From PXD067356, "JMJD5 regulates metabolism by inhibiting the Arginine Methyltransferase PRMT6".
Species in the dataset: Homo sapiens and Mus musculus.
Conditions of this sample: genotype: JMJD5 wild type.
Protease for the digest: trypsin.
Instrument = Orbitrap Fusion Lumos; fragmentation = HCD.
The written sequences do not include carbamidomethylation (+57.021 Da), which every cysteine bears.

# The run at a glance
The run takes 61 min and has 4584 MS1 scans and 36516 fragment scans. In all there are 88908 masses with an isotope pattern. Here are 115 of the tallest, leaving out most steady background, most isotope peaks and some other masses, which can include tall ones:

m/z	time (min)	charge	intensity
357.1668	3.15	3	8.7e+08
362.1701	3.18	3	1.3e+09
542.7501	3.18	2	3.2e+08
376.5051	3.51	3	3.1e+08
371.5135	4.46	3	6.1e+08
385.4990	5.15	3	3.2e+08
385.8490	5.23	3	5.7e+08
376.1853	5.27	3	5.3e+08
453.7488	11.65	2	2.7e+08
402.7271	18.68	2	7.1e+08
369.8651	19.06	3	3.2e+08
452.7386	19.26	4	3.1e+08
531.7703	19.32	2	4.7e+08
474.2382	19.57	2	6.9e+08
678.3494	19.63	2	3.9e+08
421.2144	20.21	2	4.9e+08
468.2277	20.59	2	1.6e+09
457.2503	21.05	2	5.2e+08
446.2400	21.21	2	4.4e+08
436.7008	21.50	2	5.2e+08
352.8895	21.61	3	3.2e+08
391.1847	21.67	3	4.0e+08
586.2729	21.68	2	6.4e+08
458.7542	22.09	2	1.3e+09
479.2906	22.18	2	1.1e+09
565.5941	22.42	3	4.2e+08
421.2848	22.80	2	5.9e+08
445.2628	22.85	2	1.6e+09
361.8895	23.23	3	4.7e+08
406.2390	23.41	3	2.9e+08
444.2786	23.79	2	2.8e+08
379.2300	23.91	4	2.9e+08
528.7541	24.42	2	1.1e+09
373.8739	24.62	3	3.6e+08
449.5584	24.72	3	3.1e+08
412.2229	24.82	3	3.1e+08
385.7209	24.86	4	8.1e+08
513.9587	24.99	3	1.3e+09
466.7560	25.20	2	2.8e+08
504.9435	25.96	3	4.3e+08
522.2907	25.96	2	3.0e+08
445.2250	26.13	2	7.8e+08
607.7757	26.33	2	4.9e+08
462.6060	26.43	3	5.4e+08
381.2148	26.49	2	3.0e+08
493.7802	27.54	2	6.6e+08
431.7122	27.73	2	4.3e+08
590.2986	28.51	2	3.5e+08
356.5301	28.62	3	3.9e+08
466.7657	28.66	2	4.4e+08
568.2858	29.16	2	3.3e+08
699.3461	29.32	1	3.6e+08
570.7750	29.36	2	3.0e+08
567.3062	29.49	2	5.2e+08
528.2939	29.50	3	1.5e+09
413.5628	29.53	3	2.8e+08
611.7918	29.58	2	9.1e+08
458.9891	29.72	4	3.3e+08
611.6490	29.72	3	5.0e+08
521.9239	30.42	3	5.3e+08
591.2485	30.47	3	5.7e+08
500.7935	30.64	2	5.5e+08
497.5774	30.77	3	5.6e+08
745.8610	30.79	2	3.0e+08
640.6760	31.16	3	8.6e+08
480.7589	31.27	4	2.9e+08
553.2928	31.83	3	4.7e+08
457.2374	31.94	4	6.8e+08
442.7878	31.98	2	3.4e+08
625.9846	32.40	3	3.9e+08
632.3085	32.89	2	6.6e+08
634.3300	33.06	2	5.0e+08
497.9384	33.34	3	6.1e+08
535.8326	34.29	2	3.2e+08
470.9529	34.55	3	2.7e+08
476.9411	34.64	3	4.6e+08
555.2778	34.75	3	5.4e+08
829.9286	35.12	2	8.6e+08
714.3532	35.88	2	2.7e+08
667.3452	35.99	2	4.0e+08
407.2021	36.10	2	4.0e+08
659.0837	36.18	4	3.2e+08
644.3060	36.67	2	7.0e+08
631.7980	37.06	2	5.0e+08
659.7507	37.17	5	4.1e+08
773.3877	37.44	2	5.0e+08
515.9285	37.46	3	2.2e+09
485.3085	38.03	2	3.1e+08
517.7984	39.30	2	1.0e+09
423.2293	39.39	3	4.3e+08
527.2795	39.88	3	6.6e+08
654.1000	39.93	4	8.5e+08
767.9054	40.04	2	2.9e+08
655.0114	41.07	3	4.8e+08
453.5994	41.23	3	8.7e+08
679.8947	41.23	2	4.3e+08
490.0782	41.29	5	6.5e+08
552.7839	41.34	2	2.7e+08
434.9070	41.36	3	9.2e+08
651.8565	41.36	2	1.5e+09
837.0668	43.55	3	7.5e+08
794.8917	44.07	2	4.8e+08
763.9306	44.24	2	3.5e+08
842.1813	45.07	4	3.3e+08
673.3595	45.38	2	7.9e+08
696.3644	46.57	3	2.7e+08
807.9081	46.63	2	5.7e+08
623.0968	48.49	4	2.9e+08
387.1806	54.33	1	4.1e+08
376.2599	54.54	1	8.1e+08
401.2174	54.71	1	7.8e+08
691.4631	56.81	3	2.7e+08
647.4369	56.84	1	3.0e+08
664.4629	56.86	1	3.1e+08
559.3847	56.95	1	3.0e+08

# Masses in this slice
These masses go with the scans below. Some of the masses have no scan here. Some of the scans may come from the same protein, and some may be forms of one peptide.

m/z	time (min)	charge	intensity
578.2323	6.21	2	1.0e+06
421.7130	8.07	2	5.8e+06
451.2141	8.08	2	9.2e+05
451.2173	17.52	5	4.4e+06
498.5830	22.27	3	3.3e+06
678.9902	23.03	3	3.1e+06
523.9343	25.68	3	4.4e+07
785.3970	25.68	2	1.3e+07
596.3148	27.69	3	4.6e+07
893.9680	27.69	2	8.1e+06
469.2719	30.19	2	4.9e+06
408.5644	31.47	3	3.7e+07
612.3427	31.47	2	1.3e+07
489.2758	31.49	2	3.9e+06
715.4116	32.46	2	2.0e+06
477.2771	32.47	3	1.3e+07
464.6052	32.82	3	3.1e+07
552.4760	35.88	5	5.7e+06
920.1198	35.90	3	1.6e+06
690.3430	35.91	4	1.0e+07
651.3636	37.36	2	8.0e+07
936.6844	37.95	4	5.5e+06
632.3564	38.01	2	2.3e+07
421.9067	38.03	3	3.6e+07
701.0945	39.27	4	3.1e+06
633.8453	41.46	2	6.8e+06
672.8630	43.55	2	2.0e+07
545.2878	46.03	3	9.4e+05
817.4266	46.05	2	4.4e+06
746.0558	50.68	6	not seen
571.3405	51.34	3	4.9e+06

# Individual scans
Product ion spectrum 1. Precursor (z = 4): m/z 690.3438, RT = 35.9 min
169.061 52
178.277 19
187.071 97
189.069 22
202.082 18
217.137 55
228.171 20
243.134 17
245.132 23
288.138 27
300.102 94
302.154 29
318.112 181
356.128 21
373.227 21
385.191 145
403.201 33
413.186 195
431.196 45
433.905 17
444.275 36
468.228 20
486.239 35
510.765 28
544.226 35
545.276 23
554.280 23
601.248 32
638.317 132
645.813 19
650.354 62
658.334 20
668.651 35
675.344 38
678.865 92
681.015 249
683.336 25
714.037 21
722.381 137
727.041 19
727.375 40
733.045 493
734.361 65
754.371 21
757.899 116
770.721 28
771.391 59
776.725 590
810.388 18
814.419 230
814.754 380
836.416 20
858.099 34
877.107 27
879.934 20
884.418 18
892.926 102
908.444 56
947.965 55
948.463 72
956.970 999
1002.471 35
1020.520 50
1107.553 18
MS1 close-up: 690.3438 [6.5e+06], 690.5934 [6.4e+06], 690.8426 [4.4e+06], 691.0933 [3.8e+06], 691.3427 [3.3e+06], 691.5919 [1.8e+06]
Likeliest peptide: EGMLMGVKPGEDASGPAEDLVRRSEK - confident, 99%
Fragment ions:
b2-18 169.061
b2 187.071
int. GM 189.069
int. ML-28 217.137
int. VK 228.171
int. ML 245.132
int. MGV 288.138
b3-18 300.102
int. GML 302.154
b3 318.112
a4 403.201
b4-18 413.186
b4 431.196
y11(3+) 433.905
y7(2+) 444.275
b5-18 544.226
b6-18 601.248
y18(3+) 638.317
y11(2+) 650.354
y12(2+) 678.865
y19(3+) 681.015
y20(3+) 714.037
y13(2+) 722.381
y21(3+) 733.045
y14(2+) 757.899
y22(3+) 776.725
y23(3+) 814.419
y23(3+)+i 814.754
y24(3+) 858.099
y25(3+) 877.107
y16(2+) 879.934
y17(2+) 908.444
y18-18(2+) 947.965
y18-17(2+) 948.463
y18(2+) 956.970

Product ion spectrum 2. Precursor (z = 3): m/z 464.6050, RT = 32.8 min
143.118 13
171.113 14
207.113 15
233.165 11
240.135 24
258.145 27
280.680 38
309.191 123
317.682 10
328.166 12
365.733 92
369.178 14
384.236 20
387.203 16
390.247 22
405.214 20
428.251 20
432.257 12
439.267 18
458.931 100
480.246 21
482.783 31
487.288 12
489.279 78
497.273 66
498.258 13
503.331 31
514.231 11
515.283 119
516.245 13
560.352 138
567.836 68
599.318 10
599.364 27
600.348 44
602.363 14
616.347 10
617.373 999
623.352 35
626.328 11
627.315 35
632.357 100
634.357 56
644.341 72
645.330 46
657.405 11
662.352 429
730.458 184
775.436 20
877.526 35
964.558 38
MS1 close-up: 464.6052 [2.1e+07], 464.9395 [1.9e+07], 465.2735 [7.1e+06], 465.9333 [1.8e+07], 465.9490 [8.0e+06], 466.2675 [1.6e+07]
Likeliest peptide: KEGLSFLGGLRSK - confident, 99%
Fragment ions:
int. GL-28 143.118
int. GL 171.113
b2-18 240.135
b2 258.145
y5(2+) 280.680
y6(2+) 309.191
y7(2+) 365.733
int. GGLR 384.236
y3 390.247
int. GLSF 405.214
b4 428.251
y8(2+) 439.267
parent-17(3+) 458.931
y9(2+) 482.783
a5 487.288
b5-18 497.273
b5-17 498.258
y4 503.331
b5 515.283
y5 560.352
y11(2+) 567.836
y6-18 599.364
y6-17 600.348
y6 617.373
b12(2+) 623.352
y12(2+) 632.357
a6 634.357
b6-18 644.341
b6-17 645.330
b6 662.352
y7 730.458
b7 775.436
y8 877.526
y9 964.558

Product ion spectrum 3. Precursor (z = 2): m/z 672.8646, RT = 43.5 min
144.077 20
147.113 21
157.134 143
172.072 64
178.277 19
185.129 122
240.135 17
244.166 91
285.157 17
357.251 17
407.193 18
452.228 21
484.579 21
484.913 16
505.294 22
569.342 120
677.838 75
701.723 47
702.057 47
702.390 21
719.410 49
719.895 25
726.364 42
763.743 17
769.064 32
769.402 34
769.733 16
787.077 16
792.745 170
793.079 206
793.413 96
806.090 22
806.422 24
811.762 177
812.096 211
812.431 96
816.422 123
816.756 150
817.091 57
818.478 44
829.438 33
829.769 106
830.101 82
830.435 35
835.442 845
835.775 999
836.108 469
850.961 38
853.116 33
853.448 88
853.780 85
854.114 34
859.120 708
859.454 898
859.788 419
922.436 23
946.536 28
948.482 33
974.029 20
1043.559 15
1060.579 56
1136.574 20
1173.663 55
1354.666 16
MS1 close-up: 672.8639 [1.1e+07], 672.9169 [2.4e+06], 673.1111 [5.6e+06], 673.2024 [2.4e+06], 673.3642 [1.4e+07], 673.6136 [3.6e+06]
Likeliest peptide: [+43.0058]-QLNQVNFTLPK - possible, 40%; or anything else - possible, 60%
Fragment ions:
a1 144.077
y1 147.113
b1 172.072
y2 244.166
b2 285.157
y3 357.251
y6-17 702.390
y6 719.410
y7 818.478
y8 946.536
y9-17 1043.559
y9 1060.579
y10 1173.663

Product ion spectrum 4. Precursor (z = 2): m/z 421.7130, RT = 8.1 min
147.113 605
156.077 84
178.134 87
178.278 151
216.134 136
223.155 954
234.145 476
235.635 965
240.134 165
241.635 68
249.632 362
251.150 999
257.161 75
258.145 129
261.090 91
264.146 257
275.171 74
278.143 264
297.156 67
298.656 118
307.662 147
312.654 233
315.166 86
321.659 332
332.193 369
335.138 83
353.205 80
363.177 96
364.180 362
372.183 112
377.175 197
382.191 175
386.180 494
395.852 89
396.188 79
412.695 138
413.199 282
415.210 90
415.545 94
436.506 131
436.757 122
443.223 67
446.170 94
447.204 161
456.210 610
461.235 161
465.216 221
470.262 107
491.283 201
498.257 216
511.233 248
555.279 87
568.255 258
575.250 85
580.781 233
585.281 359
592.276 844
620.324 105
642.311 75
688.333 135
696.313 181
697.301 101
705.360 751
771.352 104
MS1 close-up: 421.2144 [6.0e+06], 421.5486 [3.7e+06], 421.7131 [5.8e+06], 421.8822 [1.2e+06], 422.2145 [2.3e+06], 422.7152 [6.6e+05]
Likeliest peptide: HLMEGQK - confident, 99%
Fragment ions:
y1 147.113
a2 223.155
b2 251.150
y2-18 257.161
y2-17 258.145
int. ME 261.090
y2 275.171
y3-17 315.166
y3 332.193
b3-18 364.180
b3 382.191
parent-17(2+) 413.199
y4-18 443.223
int. MEGQ 446.170
y4 461.235
b4 511.233
b5 568.255
y5-17 575.250
y5 592.276
y6-17 688.333
b6 696.313
y6 705.360
Probable second peptide in the scan: FRGHGSEASVSK [z=3] - y2 234.145, y5 491.283, b4 498.257, b5 555.279, y6 620.324, b6 642.311, b7 771.352

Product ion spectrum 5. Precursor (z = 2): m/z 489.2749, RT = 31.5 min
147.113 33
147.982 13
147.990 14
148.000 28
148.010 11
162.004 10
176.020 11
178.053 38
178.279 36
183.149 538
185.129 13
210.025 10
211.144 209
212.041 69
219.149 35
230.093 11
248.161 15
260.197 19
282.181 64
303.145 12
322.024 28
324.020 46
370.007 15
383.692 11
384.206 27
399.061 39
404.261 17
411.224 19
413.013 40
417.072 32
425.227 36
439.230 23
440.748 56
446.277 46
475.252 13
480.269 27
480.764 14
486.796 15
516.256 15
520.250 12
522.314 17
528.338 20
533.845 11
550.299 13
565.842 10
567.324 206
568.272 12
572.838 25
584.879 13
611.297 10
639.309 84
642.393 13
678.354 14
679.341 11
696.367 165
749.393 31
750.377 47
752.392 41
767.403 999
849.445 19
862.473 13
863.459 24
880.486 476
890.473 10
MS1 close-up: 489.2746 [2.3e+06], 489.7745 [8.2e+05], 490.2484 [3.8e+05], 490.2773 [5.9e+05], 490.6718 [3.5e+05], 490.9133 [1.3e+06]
Likeliest peptide: PLAEYRTK - confident, 99%
Fragment ions:
y1 147.113
a2 183.149
int. LA 185.129
b2 211.144
y2 248.161
b3 282.181
y6(2+) 384.206
y3 404.261
b4 411.224
y7(2+) 440.748
parent-18(2+) 480.269
parent-17(2+) 480.764
int. AEYR 520.250
y4-17 550.299
y4 567.324
y5-18 678.354
y5-17 679.341
y5 696.367
y6-18 749.393
y6-17 750.377
y6 767.403
y7-18 862.473
y7-17 863.459
y7 880.486

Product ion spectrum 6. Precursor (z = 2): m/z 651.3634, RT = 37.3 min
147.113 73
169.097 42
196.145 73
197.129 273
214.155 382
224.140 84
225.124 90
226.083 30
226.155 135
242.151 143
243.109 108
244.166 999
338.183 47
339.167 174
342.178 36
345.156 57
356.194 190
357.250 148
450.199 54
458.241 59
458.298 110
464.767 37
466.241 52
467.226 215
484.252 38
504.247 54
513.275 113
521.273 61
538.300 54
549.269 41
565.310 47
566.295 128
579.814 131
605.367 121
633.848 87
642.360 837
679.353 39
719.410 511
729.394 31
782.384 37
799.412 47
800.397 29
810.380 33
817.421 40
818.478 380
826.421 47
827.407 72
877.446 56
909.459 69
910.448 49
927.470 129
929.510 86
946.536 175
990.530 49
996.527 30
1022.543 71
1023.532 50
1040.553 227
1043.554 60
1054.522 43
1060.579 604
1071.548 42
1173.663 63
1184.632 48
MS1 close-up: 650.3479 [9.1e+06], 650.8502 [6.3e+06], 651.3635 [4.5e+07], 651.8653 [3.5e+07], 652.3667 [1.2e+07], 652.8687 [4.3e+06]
Likeliest peptide: QLNQVNFTLPK - confident, 99%
Fragment ions:
y1 147.113
a2 214.155
b2-18 224.140
b2-17 225.124
y2-18 226.155
b2 242.151
int. NQ 243.109
y2 244.166
b3-18 338.183
b3-17 339.167
int. NQV 342.178
b3 356.194
y3 357.250
y4 458.298
y8-18(2+) 464.767
b4-18 466.241
b4-17 467.226
b4 484.252
b5-18 565.310
b5-17 566.295
y5 605.367
parent-18(2+) 642.360
b6-18 679.353
y6 719.410
y7 818.478
b7-18 826.421
b7-17 827.407
b8-18 927.470
y8-17 929.510
y8 946.536
b9-18 1040.553
y9-17 1043.554
y9 1060.579
y10 1173.663

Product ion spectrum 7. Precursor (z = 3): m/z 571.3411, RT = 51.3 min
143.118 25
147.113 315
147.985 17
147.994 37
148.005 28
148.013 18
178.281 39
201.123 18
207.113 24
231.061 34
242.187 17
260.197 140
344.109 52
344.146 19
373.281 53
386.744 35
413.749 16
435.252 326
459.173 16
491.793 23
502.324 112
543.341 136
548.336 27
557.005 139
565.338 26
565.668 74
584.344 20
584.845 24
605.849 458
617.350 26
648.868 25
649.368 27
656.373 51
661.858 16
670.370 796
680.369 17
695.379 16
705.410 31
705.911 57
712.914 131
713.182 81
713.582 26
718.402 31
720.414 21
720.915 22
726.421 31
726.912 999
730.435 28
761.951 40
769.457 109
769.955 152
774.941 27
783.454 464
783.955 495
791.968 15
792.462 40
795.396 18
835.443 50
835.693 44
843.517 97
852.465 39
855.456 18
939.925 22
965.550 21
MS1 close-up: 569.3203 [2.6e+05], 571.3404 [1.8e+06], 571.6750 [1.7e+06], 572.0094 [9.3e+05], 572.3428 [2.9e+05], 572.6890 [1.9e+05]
Likeliest peptide: [+43.0058]-IVRVRSDLLDELIK - possible, 50%; or anything else - possible, 50%
Fragment ions:
y1 147.113
y2-18 242.187
y2 260.197
y3 373.281
y7-17(2+) 413.749
b7(2+) 435.252
b8(2+) 491.793
y4 502.324
b9(2+) 548.336
parent-18(3+) 565.338
parent-17(3+) 565.668
b10(2+) 605.849
y5 617.350
b11-17(2+) 661.858
b11(2+) 670.370
b12-17(2+) 718.402
y12-17(2+) 720.414
y12-17(2+)+i 720.915
b12(2+) 726.912
y6 730.435
y13-18(2+) 769.457
y13-17(2+) 769.955
b13-17(2+) 774.941
b13(2+) 783.454
b13(2+)+i 783.955
y7 843.517
b7-17 852.465
b8-17 965.550

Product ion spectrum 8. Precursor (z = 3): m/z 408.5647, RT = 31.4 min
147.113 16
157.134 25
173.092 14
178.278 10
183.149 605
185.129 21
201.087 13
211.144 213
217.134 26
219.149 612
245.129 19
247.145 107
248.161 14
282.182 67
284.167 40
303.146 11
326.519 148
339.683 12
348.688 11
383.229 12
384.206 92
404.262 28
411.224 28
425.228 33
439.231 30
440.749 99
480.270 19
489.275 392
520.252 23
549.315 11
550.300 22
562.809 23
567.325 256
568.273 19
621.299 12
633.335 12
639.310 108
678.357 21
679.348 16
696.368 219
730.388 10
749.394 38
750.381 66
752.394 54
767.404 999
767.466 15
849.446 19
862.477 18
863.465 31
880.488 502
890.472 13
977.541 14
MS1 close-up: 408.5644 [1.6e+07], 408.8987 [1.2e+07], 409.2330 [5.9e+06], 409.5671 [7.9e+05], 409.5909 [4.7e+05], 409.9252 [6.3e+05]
Compared with scan 5, this peptide measures about 246.14 Da heavier. The two peak together, so the shorter may have broken off the longer in the ion source. Shared peaks include that scan's y2, y3, y4, y5, y6, y6(2+), y7 and y7(2+).
Likeliest peptide: VFPLAEYRTK - confident, 99%
Fragment ions:
y1 147.113
int. LA-28 157.134
int. AE-28 173.092
int. PL-28 183.149
int. LA 185.129
int. AE 201.087
int. PL 211.144
int. FP-28 217.134
a2 219.149
int. FP 245.129
b2 247.145
y2 248.161
int. PLA 282.182
y4(2+) 284.167
y8(3+) 326.519
y5-18(2+) 339.683
y5(2+) 348.688
y6(2+) 384.206
y3 404.262
int. PLAE 411.224
y7(2+) 440.749
y8-18(2+) 480.270
y8(2+) 489.275
int. AEYR 520.252
y4-18 549.315
y4-17 550.300
y9(2+) 562.809
y4 567.325
y5-18 678.357
y5-17 679.348
y5 696.368
int. PLAEYR 730.388
y6-18 749.394
y6-17 750.381
y6 767.404
y7-18 862.477
y7-17 863.465
y7 880.488
y8 977.541

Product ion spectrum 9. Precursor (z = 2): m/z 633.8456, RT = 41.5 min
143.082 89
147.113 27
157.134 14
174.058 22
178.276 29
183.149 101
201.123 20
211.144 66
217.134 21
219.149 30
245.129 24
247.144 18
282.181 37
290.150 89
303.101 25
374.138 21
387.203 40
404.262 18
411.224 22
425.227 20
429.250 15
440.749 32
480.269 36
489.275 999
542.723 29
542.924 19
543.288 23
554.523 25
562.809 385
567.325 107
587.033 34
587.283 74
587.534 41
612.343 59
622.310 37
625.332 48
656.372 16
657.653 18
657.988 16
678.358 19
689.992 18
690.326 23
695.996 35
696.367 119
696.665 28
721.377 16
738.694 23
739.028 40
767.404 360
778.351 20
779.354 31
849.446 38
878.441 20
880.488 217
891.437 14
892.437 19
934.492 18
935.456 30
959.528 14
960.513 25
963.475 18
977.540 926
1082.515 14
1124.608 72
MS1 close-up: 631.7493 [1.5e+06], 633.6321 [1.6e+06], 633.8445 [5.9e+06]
Compared with scan 8, this peptide measures about 43.00 Da heavier. Shared peaks include scan 8's y4, y5, y6, y7, y7(2+), y8, y8(2+) and y9(2+). Moved by the same mass: scan 8's b2 to 290.150.
Likeliest peptide: [+43.0058]-VFPLAEYRTK - probable, 85%; or anything else - unlikely, 15%
Fragment ions:
b1 143.082
y1 147.113
int. PL-28 183.149
int. PL 211.144
int. FP-28 217.134
int. FP 245.129
int. PLA 282.181
b2 290.150
b3 387.203
y3 404.262
int. PLAE 411.224
int. FPLA 429.250
y7(2+) 440.749
y8-18(2+) 480.269
y8(2+) 489.275
y9(2+) 562.809
y4 567.325
parent-17(2+) 625.332
y5-18 678.358
y5 696.367
y6 767.404
y7 880.488
y8-18 959.528
y8-17 960.513
y8 977.540
y9 1124.608

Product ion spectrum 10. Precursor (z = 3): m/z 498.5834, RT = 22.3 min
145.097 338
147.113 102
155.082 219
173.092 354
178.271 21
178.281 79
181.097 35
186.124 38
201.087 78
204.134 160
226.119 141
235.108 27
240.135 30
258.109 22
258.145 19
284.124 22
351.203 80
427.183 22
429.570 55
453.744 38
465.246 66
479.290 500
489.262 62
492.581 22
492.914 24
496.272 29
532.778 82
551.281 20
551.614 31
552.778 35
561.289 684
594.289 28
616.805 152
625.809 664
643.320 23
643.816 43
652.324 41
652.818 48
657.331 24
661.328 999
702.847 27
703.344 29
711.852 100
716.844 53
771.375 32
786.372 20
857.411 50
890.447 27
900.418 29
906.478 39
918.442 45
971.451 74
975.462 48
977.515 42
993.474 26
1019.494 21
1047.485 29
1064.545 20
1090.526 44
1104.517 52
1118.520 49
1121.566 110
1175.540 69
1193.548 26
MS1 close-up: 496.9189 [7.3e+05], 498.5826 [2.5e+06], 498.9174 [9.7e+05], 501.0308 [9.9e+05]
Likeliest peptide: ATAEGSAGRVENFGK - confident, 99%
Fragment ions:
a2 145.097
y1 147.113
b2-18 155.082
b2 173.092
y2-18 186.124
int. AE 201.087
y2 204.134
b3-18 226.119
int. AEG 258.109
y3 351.203
y8(2+) 453.744
y4 465.246
y9(2+) 489.262
parent-18(3+) 492.581
parent-18(3+)+i 492.914
y10(2+) 532.778
y11-17(2+) 552.778
y11(2+) 561.289
y5 594.289
y12-18(2+) 616.805
y12(2+) 625.809
y13-18(2+) 652.324
y13-17(2+) 652.818
y13(2+) 661.328
y14-18(2+) 702.847
y14-17(2+) 703.344
y14(2+) 711.852
y8 906.478
y9 977.515
y10 1064.545
y11 1121.566

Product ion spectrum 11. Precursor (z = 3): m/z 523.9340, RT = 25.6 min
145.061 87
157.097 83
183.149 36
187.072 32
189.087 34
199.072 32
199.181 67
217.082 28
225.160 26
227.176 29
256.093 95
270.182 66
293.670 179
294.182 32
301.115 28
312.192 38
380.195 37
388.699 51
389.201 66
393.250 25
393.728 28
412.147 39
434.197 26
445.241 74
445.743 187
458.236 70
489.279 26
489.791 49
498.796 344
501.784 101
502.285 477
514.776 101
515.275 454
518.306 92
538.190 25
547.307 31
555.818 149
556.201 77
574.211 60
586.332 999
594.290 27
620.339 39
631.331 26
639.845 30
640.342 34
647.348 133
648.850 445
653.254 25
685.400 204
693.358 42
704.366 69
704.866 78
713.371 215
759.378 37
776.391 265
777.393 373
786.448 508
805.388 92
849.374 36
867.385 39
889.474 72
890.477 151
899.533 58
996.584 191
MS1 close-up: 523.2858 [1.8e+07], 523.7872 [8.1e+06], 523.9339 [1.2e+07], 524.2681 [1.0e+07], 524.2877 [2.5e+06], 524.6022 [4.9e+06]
Likeliest peptide: GSEGENPLTVPGREK - confident, 99%
Fragment ions:
b2 145.061
int. EG 187.072
int. SE-28 189.087
int. SE-18 199.072
int. SE 217.082
b3-18 256.093
y5(2+) 293.670
int. PLT-18 294.182
int. GEN 301.115
int. PLT 312.192
y7(2+) 393.728
y4 489.279
y9-18(2+) 489.791
y9(2+) 498.796
y10-17(2+) 547.307
y10(2+) 555.818
b6-18 556.201
b6 574.211
y5 586.332
y11(2+) 620.339
y12-18(2+) 639.845
y12-17(2+) 640.342
y12(2+) 648.850
b7-18 653.254
y6 685.400
y13-18(2+) 704.366
y13-18(2+)+i 704.866
y13(2+) 713.371
y7 786.448
b9-18 867.385
y8 899.533
y9 996.584

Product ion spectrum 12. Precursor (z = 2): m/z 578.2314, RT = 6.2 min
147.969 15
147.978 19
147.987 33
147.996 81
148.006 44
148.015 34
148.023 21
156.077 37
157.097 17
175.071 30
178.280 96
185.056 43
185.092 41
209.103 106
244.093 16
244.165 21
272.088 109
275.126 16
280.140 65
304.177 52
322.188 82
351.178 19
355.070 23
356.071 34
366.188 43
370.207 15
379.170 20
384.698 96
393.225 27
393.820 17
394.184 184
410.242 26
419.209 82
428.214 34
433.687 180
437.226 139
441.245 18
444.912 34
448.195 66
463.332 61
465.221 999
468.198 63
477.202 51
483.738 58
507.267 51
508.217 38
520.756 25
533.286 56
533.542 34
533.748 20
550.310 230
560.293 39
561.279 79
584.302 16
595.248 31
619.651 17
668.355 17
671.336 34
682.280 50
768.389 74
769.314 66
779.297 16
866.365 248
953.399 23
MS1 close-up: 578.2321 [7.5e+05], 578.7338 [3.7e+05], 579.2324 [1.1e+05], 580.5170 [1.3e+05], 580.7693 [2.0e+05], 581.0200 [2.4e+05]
Likeliest peptide: DSSPSSSPS[+79.9663]PK - probable, 95%
Fragment ions:
a2 175.071
b2-18 185.056
y2 244.165
b3-18 272.088
y8-98(2+) 384.698
y4-98 410.242
y9-98(2+) 428.214
y8(2+) 433.687
y9-18(2+) 468.198
y9(2+) 477.202
y4 508.217
y6-98 584.302
y5 595.248
y7-98 671.336
y6 682.280
y8-98 768.389
y7 769.314
y8 866.365
y9 953.399

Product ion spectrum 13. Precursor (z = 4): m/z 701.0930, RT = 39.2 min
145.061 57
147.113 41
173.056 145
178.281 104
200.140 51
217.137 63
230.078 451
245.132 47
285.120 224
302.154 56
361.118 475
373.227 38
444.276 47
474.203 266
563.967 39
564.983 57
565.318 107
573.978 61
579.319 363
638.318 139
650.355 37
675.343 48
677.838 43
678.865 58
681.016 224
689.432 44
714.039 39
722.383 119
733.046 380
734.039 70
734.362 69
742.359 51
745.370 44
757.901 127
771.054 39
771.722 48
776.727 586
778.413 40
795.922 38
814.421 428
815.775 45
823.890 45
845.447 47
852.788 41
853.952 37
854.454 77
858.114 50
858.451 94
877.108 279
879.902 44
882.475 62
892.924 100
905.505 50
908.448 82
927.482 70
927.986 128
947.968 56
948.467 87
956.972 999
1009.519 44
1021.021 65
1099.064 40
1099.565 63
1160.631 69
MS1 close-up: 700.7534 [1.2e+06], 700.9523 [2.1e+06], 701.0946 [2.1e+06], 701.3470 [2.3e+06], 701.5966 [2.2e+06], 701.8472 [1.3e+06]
Relative to scan 1, this peptide measures about 43.00 Da heavier. Shared peaks include that scan's y18(2+), y18(3+), y19(3+), y20(3+), y21(3+), y22(3+), y23(3+) and y25(3+). Moved by the same mass: that scan's b3 to 361.118, b4 to 474.203.
Likeliest peptide: [+43.0058]-EGMLMGVKPGEDASGPAEDLVRRSEK - probable, 90%
Fragment ions:
a1 145.061
y1 147.113
b1 173.056
int. ML-28 217.137
b2 230.078
int. ML 245.132
int. GML 302.154
b3 361.118
y7(2+) 444.276
b4 474.203
y18(3+) 638.318
y11(2+) 650.355
y12(2+) 678.865
y19(3+) 681.016
y20(3+) 714.039
y13(2+) 722.383
y21(3+) 733.046
y14(2+) 757.901
y22(3+) 776.727
y23(3+) 814.421
y25(3+) 877.108
y17(2+) 908.448
y18-18(2+) 947.968
y18-17(2+) 948.467
y18(2+) 956.972
y19(2+) 1021.021
y21(2+) 1099.064
y21(2+)+i 1099.565

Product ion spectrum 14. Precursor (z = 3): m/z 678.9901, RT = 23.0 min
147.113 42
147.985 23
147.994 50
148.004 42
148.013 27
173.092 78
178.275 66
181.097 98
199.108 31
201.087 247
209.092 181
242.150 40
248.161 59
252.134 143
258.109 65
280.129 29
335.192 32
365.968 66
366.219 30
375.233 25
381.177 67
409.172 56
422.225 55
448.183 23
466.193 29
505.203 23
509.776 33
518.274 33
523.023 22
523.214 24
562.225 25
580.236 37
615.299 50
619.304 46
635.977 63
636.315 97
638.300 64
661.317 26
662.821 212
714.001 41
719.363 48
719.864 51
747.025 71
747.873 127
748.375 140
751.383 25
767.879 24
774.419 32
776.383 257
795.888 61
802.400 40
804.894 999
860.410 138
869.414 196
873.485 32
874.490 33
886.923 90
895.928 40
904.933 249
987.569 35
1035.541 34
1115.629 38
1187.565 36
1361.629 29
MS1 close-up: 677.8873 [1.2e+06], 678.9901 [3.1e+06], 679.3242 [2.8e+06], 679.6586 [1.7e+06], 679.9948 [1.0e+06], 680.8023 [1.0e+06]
Likeliest peptide: EPAEGGGLSSDRQLSESSTK - confident, 99%
Fragment ions:
y1 147.113
int. AE-28 173.092
a2 199.108
int. AE 201.087
b2-18 209.092
int. QL 242.150
y2 248.161
int. AEG 258.109
b3-18 280.129
y3 335.192
b4-18 409.172
y4 422.225
b5-18 466.193
y9(2+) 518.274
b6-18 523.214
b7-18 580.236
y11(2+) 619.304
y19(3+) 635.977
y19(3+)+i 636.315
y6 638.300
y12(2+) 662.821
y13(2+) 719.363
y13(2+)+i 719.864
y14(2+) 747.873
y14(2+)+i 748.375
y7 751.383
y15(2+) 776.383
y16-18(2+) 795.888
y16(2+) 804.894
y17-18(2+) 860.410
y17(2+) 869.414
y18-18(2+) 895.928
y18(2+) 904.933
y9 1035.541

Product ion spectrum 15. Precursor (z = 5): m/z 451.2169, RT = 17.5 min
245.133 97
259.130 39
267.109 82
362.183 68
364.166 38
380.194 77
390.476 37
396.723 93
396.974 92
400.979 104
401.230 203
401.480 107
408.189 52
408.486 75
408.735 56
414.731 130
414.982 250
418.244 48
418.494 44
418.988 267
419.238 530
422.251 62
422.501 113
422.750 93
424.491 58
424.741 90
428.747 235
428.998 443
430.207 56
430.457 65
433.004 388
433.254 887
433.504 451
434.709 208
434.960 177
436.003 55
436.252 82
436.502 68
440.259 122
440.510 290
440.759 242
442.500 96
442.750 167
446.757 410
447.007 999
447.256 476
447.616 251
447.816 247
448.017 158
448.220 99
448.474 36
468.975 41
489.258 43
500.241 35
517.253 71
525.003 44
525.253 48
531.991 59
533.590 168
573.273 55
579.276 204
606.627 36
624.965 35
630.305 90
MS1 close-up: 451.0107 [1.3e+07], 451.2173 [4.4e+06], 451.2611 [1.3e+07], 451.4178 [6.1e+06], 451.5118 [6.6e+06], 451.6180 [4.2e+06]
Likeliest peptide: no confident match

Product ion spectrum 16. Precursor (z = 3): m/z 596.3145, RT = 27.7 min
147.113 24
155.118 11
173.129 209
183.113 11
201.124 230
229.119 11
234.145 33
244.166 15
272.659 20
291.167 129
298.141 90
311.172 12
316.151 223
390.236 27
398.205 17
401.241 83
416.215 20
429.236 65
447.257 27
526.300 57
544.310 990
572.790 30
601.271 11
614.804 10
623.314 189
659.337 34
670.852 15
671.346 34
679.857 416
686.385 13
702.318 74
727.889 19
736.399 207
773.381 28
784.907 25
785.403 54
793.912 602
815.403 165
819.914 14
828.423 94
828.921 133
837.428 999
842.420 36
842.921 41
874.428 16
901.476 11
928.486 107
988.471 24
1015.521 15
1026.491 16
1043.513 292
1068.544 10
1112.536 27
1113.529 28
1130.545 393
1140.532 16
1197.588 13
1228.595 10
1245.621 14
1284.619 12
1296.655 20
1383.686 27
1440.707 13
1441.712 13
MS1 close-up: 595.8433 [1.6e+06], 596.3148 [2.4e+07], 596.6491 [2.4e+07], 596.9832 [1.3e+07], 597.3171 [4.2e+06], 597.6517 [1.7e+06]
Likeliest peptide: ISDIITRNTNDPGVGSK - confident, 99%
Fragment ions:
y1 147.113
a2 173.129
b2-18 183.113
b2 201.124
int. DI 229.119
y2 234.145
y6(2+) 272.659
y3 291.167
b3-18 298.141
int. PGVG 311.172
b3 316.151
y4 390.236
int. PGVGS 398.205
a4 401.241
b4 429.236
y5 447.257
y6-18 526.300
y6 544.310
y11(2+) 572.790
y12-17(2+) 614.804
y12(2+) 623.314
y7 659.337
b12(2+) 670.852
y13-17(2+) 671.346
y13(2+) 679.857
y14-17(2+) 727.889
y14(2+) 736.399
y8 773.381
y15-18(2+) 784.907
y15-17(2+) 785.403
y15(2+) 793.912
y16-18(2+) 828.423
y16-17(2+) 828.921
y16(2+) 837.428
y9 874.428
y10 988.471
y12-17 1228.595
y12 1245.621

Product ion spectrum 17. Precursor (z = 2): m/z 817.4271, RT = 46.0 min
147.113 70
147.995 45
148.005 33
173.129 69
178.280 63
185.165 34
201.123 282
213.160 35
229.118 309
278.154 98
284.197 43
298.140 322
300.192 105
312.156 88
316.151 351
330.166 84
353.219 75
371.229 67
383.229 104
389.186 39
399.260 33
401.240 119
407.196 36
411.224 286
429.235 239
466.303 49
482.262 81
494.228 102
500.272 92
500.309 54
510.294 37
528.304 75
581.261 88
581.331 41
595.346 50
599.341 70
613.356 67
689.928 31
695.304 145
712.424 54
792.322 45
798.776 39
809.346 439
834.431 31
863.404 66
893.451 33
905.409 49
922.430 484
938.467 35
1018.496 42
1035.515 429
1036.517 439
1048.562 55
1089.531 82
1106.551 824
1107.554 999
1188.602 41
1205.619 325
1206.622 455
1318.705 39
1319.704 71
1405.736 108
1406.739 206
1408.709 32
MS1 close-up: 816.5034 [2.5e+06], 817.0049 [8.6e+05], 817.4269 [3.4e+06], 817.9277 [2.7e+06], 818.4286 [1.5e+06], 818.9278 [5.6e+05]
Likeliest peptide: VESLVALLNNSSEMK - confident, 99%
Fragment ions:
y1 147.113
int. LV-28 185.165
a2 201.123
int. LV 213.160
b2 229.118
y2 278.154
int. LVA 284.197
b3-18 298.140
int. SLV 300.192
int. ESL-18 312.156
b3 316.151
int. ESL 330.166
int. SLVA 371.229
y3-18 389.186
a4 401.240
y3 407.196
b4-18 411.224
b4 429.235
y4 494.228
a5 500.309
b5-18 510.294
b5 528.304
y5 581.261
b6-18 581.331
b6 599.341
y6 695.304
b7 712.424
y7-17 792.322
y7 809.346
y8-17 905.409
y8 922.430
y9-17 1018.496
y9 1035.515
y9+i 1036.517
y10-17 1089.531
y10 1106.551
y10+i 1107.554
y11-17 1188.602
y11 1205.619
y11+i 1206.622
y12 1318.705
y13 1405.736

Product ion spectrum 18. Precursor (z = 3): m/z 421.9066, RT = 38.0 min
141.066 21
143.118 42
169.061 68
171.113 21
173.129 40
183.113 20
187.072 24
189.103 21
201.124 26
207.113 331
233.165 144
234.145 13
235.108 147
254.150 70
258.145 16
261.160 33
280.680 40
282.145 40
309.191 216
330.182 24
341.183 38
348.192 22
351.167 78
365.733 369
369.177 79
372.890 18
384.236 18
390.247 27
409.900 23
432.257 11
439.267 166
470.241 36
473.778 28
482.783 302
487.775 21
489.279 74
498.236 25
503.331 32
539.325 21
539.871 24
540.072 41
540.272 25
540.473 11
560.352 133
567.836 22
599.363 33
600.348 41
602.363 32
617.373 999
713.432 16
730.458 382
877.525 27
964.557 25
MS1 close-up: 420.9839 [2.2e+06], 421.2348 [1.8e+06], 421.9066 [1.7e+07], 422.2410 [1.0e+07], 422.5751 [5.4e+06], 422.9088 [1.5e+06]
Compared with scan 2, this peptide measures about 128.10 Da lighter. Recurring here: that scan's y6(2+), y7, y7(2+), y8, y8(2+), y9, y9(2+) and y11(2+).
Likeliest peptide: EGLSFLGGLRSK - confident, 99%
Fragment ions:
int. GL-28 143.118
b2-18 169.061
int. GL 171.113
int. LS-28 173.129
int. LS-18 183.113
b2 187.072
int. LS 201.124
int. SF-28 207.113
int. FL-28 233.165
y2 234.145
int. SF 235.108
int. GLS 258.145
int. FL 261.160
y5(2+) 280.680
b3-18 282.145
y6(2+) 309.191
int. LSF-18 330.182
int. LSF 348.192
y7(2+) 365.733
b4-18 369.177
int. GGLR 384.236
y3 390.247
y8(2+) 439.267
y9-18(2+) 473.778
y9(2+) 482.783
y4 503.331
y10(2+) 539.325
y5 560.352
y11(2+) 567.836
y6-18 599.363
y6-17 600.348
y6 617.373
y7-17 713.432
y7 730.458
y8 877.525
y9 964.557

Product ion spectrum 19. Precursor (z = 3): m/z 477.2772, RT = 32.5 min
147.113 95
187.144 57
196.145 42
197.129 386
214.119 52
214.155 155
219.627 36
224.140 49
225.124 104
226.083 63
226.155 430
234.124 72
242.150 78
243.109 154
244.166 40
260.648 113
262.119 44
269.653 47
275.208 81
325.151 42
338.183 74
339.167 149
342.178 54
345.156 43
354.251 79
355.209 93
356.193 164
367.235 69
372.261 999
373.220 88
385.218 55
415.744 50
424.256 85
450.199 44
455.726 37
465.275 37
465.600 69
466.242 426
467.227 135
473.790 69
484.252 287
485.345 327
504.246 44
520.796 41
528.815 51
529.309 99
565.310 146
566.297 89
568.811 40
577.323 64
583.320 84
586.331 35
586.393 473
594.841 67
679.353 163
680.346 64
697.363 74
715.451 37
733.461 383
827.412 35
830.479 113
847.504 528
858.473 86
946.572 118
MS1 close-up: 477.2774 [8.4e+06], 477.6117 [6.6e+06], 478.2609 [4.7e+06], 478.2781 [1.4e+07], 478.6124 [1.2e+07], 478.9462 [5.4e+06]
Relative to scan 6, the neutral mass is about 128.10 Da heavier. The peaks in common include scan 6's b2, b3, b4 and y1. Moved by the same mass: scan 6's y2 to 372.261 (y3 here), y3 to 485.345 (y4 here), y4 to 586.393 (y5 here), y5 to 733.461 (y6 here), y6 to 847.504 (y7 here).
Likeliest peptide: QLNQVNFTLPKK - confident, 99%
Fragment ions:
y1 147.113
int. VN 214.119
a2 214.155
b2-18 224.140
b2-17 225.124
int. PK 226.155
int. NF-28 234.124
b2 242.150
int. NQ 243.109
int. NF 262.119
y2 275.208
b3-18 338.183
b3-17 339.167
int. NQV 342.178
y3-18 354.251
b3 356.193
y6(2+) 367.235
y3 372.261
y7-17(2+) 415.744
y7(2+) 424.256
y8-17(2+) 465.275
b4-18 466.242
b4-17 467.227
y8(2+) 473.790
b4 484.252
y4 485.345
y9-18(2+) 528.815
y9-17(2+) 529.309
b5-18 565.310
b5-17 566.297
b5 583.320
y10-17(2+) 586.331
y5 586.393
y10(2+) 594.841
b6-18 679.353
b6 697.363
y6-18 715.451
y6 733.461
b7-17 827.412
y7-17 830.479
y7 847.504
y8 946.572

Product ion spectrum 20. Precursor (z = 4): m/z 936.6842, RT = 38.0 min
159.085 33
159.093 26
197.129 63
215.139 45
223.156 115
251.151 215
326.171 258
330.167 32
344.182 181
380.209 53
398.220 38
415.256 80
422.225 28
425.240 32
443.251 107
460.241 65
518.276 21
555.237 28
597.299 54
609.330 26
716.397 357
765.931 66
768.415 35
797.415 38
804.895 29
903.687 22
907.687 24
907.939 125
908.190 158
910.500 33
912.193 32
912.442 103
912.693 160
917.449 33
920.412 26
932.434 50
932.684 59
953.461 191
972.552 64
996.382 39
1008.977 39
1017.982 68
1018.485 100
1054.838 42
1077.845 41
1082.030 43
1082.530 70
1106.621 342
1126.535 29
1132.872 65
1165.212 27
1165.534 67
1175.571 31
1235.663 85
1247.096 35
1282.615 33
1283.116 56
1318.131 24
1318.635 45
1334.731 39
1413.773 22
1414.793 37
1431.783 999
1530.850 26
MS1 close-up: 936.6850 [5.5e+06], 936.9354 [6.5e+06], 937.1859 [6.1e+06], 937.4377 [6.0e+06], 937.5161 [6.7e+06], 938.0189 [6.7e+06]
Likeliest peptide: HLFS[+79.9663]STENLAAGSWKEPAEGGGLSSDRQLSESSTK - possible, 45%; or HLFSS[+79.9663]TENLAAGSWKEPAEGGGLSSDRQLSESSTK - unlikely, 35%; or HLFSST[+79.9663]ENLAAGSWKEPAEGGGLSSDRQLSESSTK - unlikely, 10%
The peaks do not settle the modification site.
Fragment ions (best match):
y3-18(2+) 159.093
a2 223.156
b2 251.151
int. LSE 330.167
b3-18 380.209
b3 398.220
y4 422.225
y9(2+) 518.276
b9(2+) 555.237
y16(2+) 804.895
parent-98(4+) 912.193
parent-98(4+)+i 912.442
parent-98(4+)+2i 912.693
parent-17(4+) 932.434
parent-17(4+)+i 932.684
y19(2+) 953.461
b8 996.382
y20-18(2+) 1008.977
y20(2+) 1017.982
y20(2+)+i 1018.485
y21(2+) 1082.030
b10-98 1082.530
y24(2+) 1247.096
y25(2+) 1282.615
y25(2+)+i 1283.116
y26(2+) 1318.131
y26(2+)+i 1318.635

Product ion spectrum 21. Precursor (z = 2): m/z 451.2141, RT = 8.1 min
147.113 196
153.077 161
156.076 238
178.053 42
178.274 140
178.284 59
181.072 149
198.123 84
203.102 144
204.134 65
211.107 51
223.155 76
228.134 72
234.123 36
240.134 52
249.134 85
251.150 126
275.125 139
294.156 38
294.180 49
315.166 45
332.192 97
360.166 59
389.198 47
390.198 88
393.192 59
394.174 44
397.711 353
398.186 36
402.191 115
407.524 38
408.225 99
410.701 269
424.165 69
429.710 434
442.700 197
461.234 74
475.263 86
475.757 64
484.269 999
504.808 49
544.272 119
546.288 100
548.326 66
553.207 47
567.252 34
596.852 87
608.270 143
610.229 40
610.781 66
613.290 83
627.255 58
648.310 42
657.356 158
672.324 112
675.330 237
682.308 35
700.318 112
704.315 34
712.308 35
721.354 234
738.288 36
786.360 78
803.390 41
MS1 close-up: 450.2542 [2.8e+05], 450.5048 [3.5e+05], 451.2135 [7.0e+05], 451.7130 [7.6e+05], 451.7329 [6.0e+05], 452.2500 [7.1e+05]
Relative to scan 4, the neutral mass is about 59.00 Da heavier. Recurring here: that scan's y1, y3 and y4. Moved by the same mass: scan 4's b5 to 627.255.
Likeliest peptide: [+43.0058]-HLM[+15.9949]EGQK - probable, 90%
Fragment ions:
y1 147.113
a1 153.077
b1 181.072
b2 294.156
y3-17 315.166
y3 332.192
parent-17(2+) 442.700
y4 461.234
y5-64 544.272
y5 608.270
b5 627.255
y6-64 657.356
y6 721.354
b6-17 738.288

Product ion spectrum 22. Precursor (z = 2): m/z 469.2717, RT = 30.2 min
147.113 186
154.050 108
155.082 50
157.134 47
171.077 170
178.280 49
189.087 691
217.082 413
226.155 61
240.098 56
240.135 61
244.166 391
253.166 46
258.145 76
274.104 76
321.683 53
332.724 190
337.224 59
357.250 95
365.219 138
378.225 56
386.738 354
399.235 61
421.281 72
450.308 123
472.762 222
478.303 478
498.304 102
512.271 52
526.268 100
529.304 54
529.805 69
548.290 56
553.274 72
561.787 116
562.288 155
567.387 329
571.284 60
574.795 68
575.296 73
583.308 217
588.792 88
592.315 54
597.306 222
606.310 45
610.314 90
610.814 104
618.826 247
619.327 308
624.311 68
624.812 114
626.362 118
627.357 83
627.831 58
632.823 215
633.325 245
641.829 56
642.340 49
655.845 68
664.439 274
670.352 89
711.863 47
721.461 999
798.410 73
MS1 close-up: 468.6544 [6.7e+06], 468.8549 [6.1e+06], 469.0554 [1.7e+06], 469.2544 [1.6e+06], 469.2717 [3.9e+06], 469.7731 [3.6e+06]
Likeliest peptide: SEGPPLLPK - confident, 99%
Fragment ions:
y1 147.113
a2 189.087
b2 217.082
y2-18 226.155
y2 244.166
b3 274.104
y6(2+) 332.724
y3 357.250
int. GPPL 365.219
int. PPLL 421.281
y5 567.387
y6 664.439
y7 721.461

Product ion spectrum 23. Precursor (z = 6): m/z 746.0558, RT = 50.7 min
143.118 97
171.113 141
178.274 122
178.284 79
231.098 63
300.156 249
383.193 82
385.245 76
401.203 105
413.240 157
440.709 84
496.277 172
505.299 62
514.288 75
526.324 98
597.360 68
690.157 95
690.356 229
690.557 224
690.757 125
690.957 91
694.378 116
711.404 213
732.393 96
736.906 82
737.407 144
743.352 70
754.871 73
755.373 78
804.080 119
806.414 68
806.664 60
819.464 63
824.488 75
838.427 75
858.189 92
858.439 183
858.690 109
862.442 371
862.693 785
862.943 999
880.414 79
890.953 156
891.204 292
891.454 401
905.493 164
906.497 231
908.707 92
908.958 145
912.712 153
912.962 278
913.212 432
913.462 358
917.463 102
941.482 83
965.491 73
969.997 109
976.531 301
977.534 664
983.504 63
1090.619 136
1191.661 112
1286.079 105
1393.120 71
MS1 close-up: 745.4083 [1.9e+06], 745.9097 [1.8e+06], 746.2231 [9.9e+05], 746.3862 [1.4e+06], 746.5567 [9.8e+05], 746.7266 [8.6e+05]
Likeliest peptide: LGEILANLSNPQLRSQAEQCGTLIRSIPTMLSVHAEQMHK - probable, 90%
Fragment ions:
a2 143.118
b2 171.113
b3 300.156
a4 385.245
b4 413.240
y7(2+) 440.709
b5 526.324
b6 597.360
b7-17 694.378
b7 711.404
y6 743.352
y13(2+) 754.871
y13(2+)+i 755.373
b8 824.488
y7 880.414
Probable second peptide in the scan: GLETIASDVVSLASK [z=2] - b4 401.203, y5 505.299, b5 514.288, y9 905.493, y10 976.531

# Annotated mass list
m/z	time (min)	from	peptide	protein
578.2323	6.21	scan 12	DSSPSSSPS[+79.9663]PK	RAB11FIP1
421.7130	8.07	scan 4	HLMEGQK	ZBTB33
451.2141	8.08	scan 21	[+43.0058]-HLM[+15.9949]EGQK	ZBTB33
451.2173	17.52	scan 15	unassigned	-
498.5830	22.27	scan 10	ATAEGSAGRVENFGK	RAB11FIP1
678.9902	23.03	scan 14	EPAEGGGLSSDRQLSESSTK	RAB11FIP1
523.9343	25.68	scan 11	GSEGENPLTVPGREK	RAB11FIP1
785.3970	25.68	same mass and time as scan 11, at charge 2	GSEGENPLTVPGREK	RAB11FIP1
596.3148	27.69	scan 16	ISDIITRNTNDPGVGSK	ZBTB33
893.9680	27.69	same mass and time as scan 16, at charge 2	ISDIITRNTNDPGVGSK	ZBTB33
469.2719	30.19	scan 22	SEGPPLLPK	RAB11FIP1
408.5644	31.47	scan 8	VFPLAEYRTK	ZBTB33
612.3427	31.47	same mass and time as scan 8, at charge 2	VFPLAEYRTK	ZBTB33
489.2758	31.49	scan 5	PLAEYRTK	ZBTB33
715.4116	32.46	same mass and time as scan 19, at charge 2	QLNQVNFTLPKK	RAB11FIP1
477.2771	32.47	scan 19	QLNQVNFTLPKK	RAB11FIP1
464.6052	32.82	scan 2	KEGLSFLGGLRSK	RAB11FIP1
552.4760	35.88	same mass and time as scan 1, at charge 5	EGMLMGVKPGEDASGPAEDLVRRSEK	RAB11FIP1
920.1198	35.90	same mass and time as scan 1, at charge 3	EGMLMGVKPGEDASGPAEDLVRRSEK	RAB11FIP1
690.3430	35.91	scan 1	EGMLMGVKPGEDASGPAEDLVRRSEK	RAB11FIP1
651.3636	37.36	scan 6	QLNQVNFTLPK	RAB11FIP1
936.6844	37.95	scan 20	HLFS[+79.9663]STENLAAGSWKEPAEGGGLSSDRQLSESSTK (site uncertain)	RAB11FIP1
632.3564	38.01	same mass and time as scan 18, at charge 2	EGLSFLGGLRSK	RAB11FIP1
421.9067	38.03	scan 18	EGLSFLGGLRSK	RAB11FIP1
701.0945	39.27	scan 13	[+43.0058]-EGMLMGVKPGEDASGPAEDLVRRSEK	RAB11FIP1
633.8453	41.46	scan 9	[+43.0058]-VFPLAEYRTK	ZBTB33
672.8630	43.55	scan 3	[+43.0058]-QLNQVNFTLPK (only a guess)	RAB11FIP1, if the peptide is right
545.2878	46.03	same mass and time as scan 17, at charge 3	VESLVALLNNSSEMK	MED24
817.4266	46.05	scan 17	VESLVALLNNSSEMK	MED24
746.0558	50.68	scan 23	LGEILANLSNPQLRSQAEQCGTLIRSIPTMLSVHAEQMHK	MED24
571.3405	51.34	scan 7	[+43.0058]-IVRVRSDLLDELIK (only a guess)	ZBTB33, if the peptide is right

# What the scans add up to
- Scans 1, 2, 6, 10, 11, 12, 13, 14, 18, 19, 20 and 22: 11 peptides of Rab11 family-interacting protein 1 (RAB11FIP1, Q6WKZ4). These scans cover residues 285-308, 337-347, 353-387, 449-489, 625-633 and 1130-1144 of its 1283 residues. Scan 3 may belong here too.
- Scans 4, 5, 8, 9, 16 and 21: 4 peptides of Transcriptional regulator Kaiso (ZBTB33, Q86T24). These scans cover residues 391-414 and 530-539 of its 672 residues. Scan 7 may belong here too.
- Scans 17 and 23: 2 peptides of Mediator of RNA polymerase II transcription subunit 24 (MED24, O75448). These scans cover residues 199-238 and 554-568 of its 989 residues.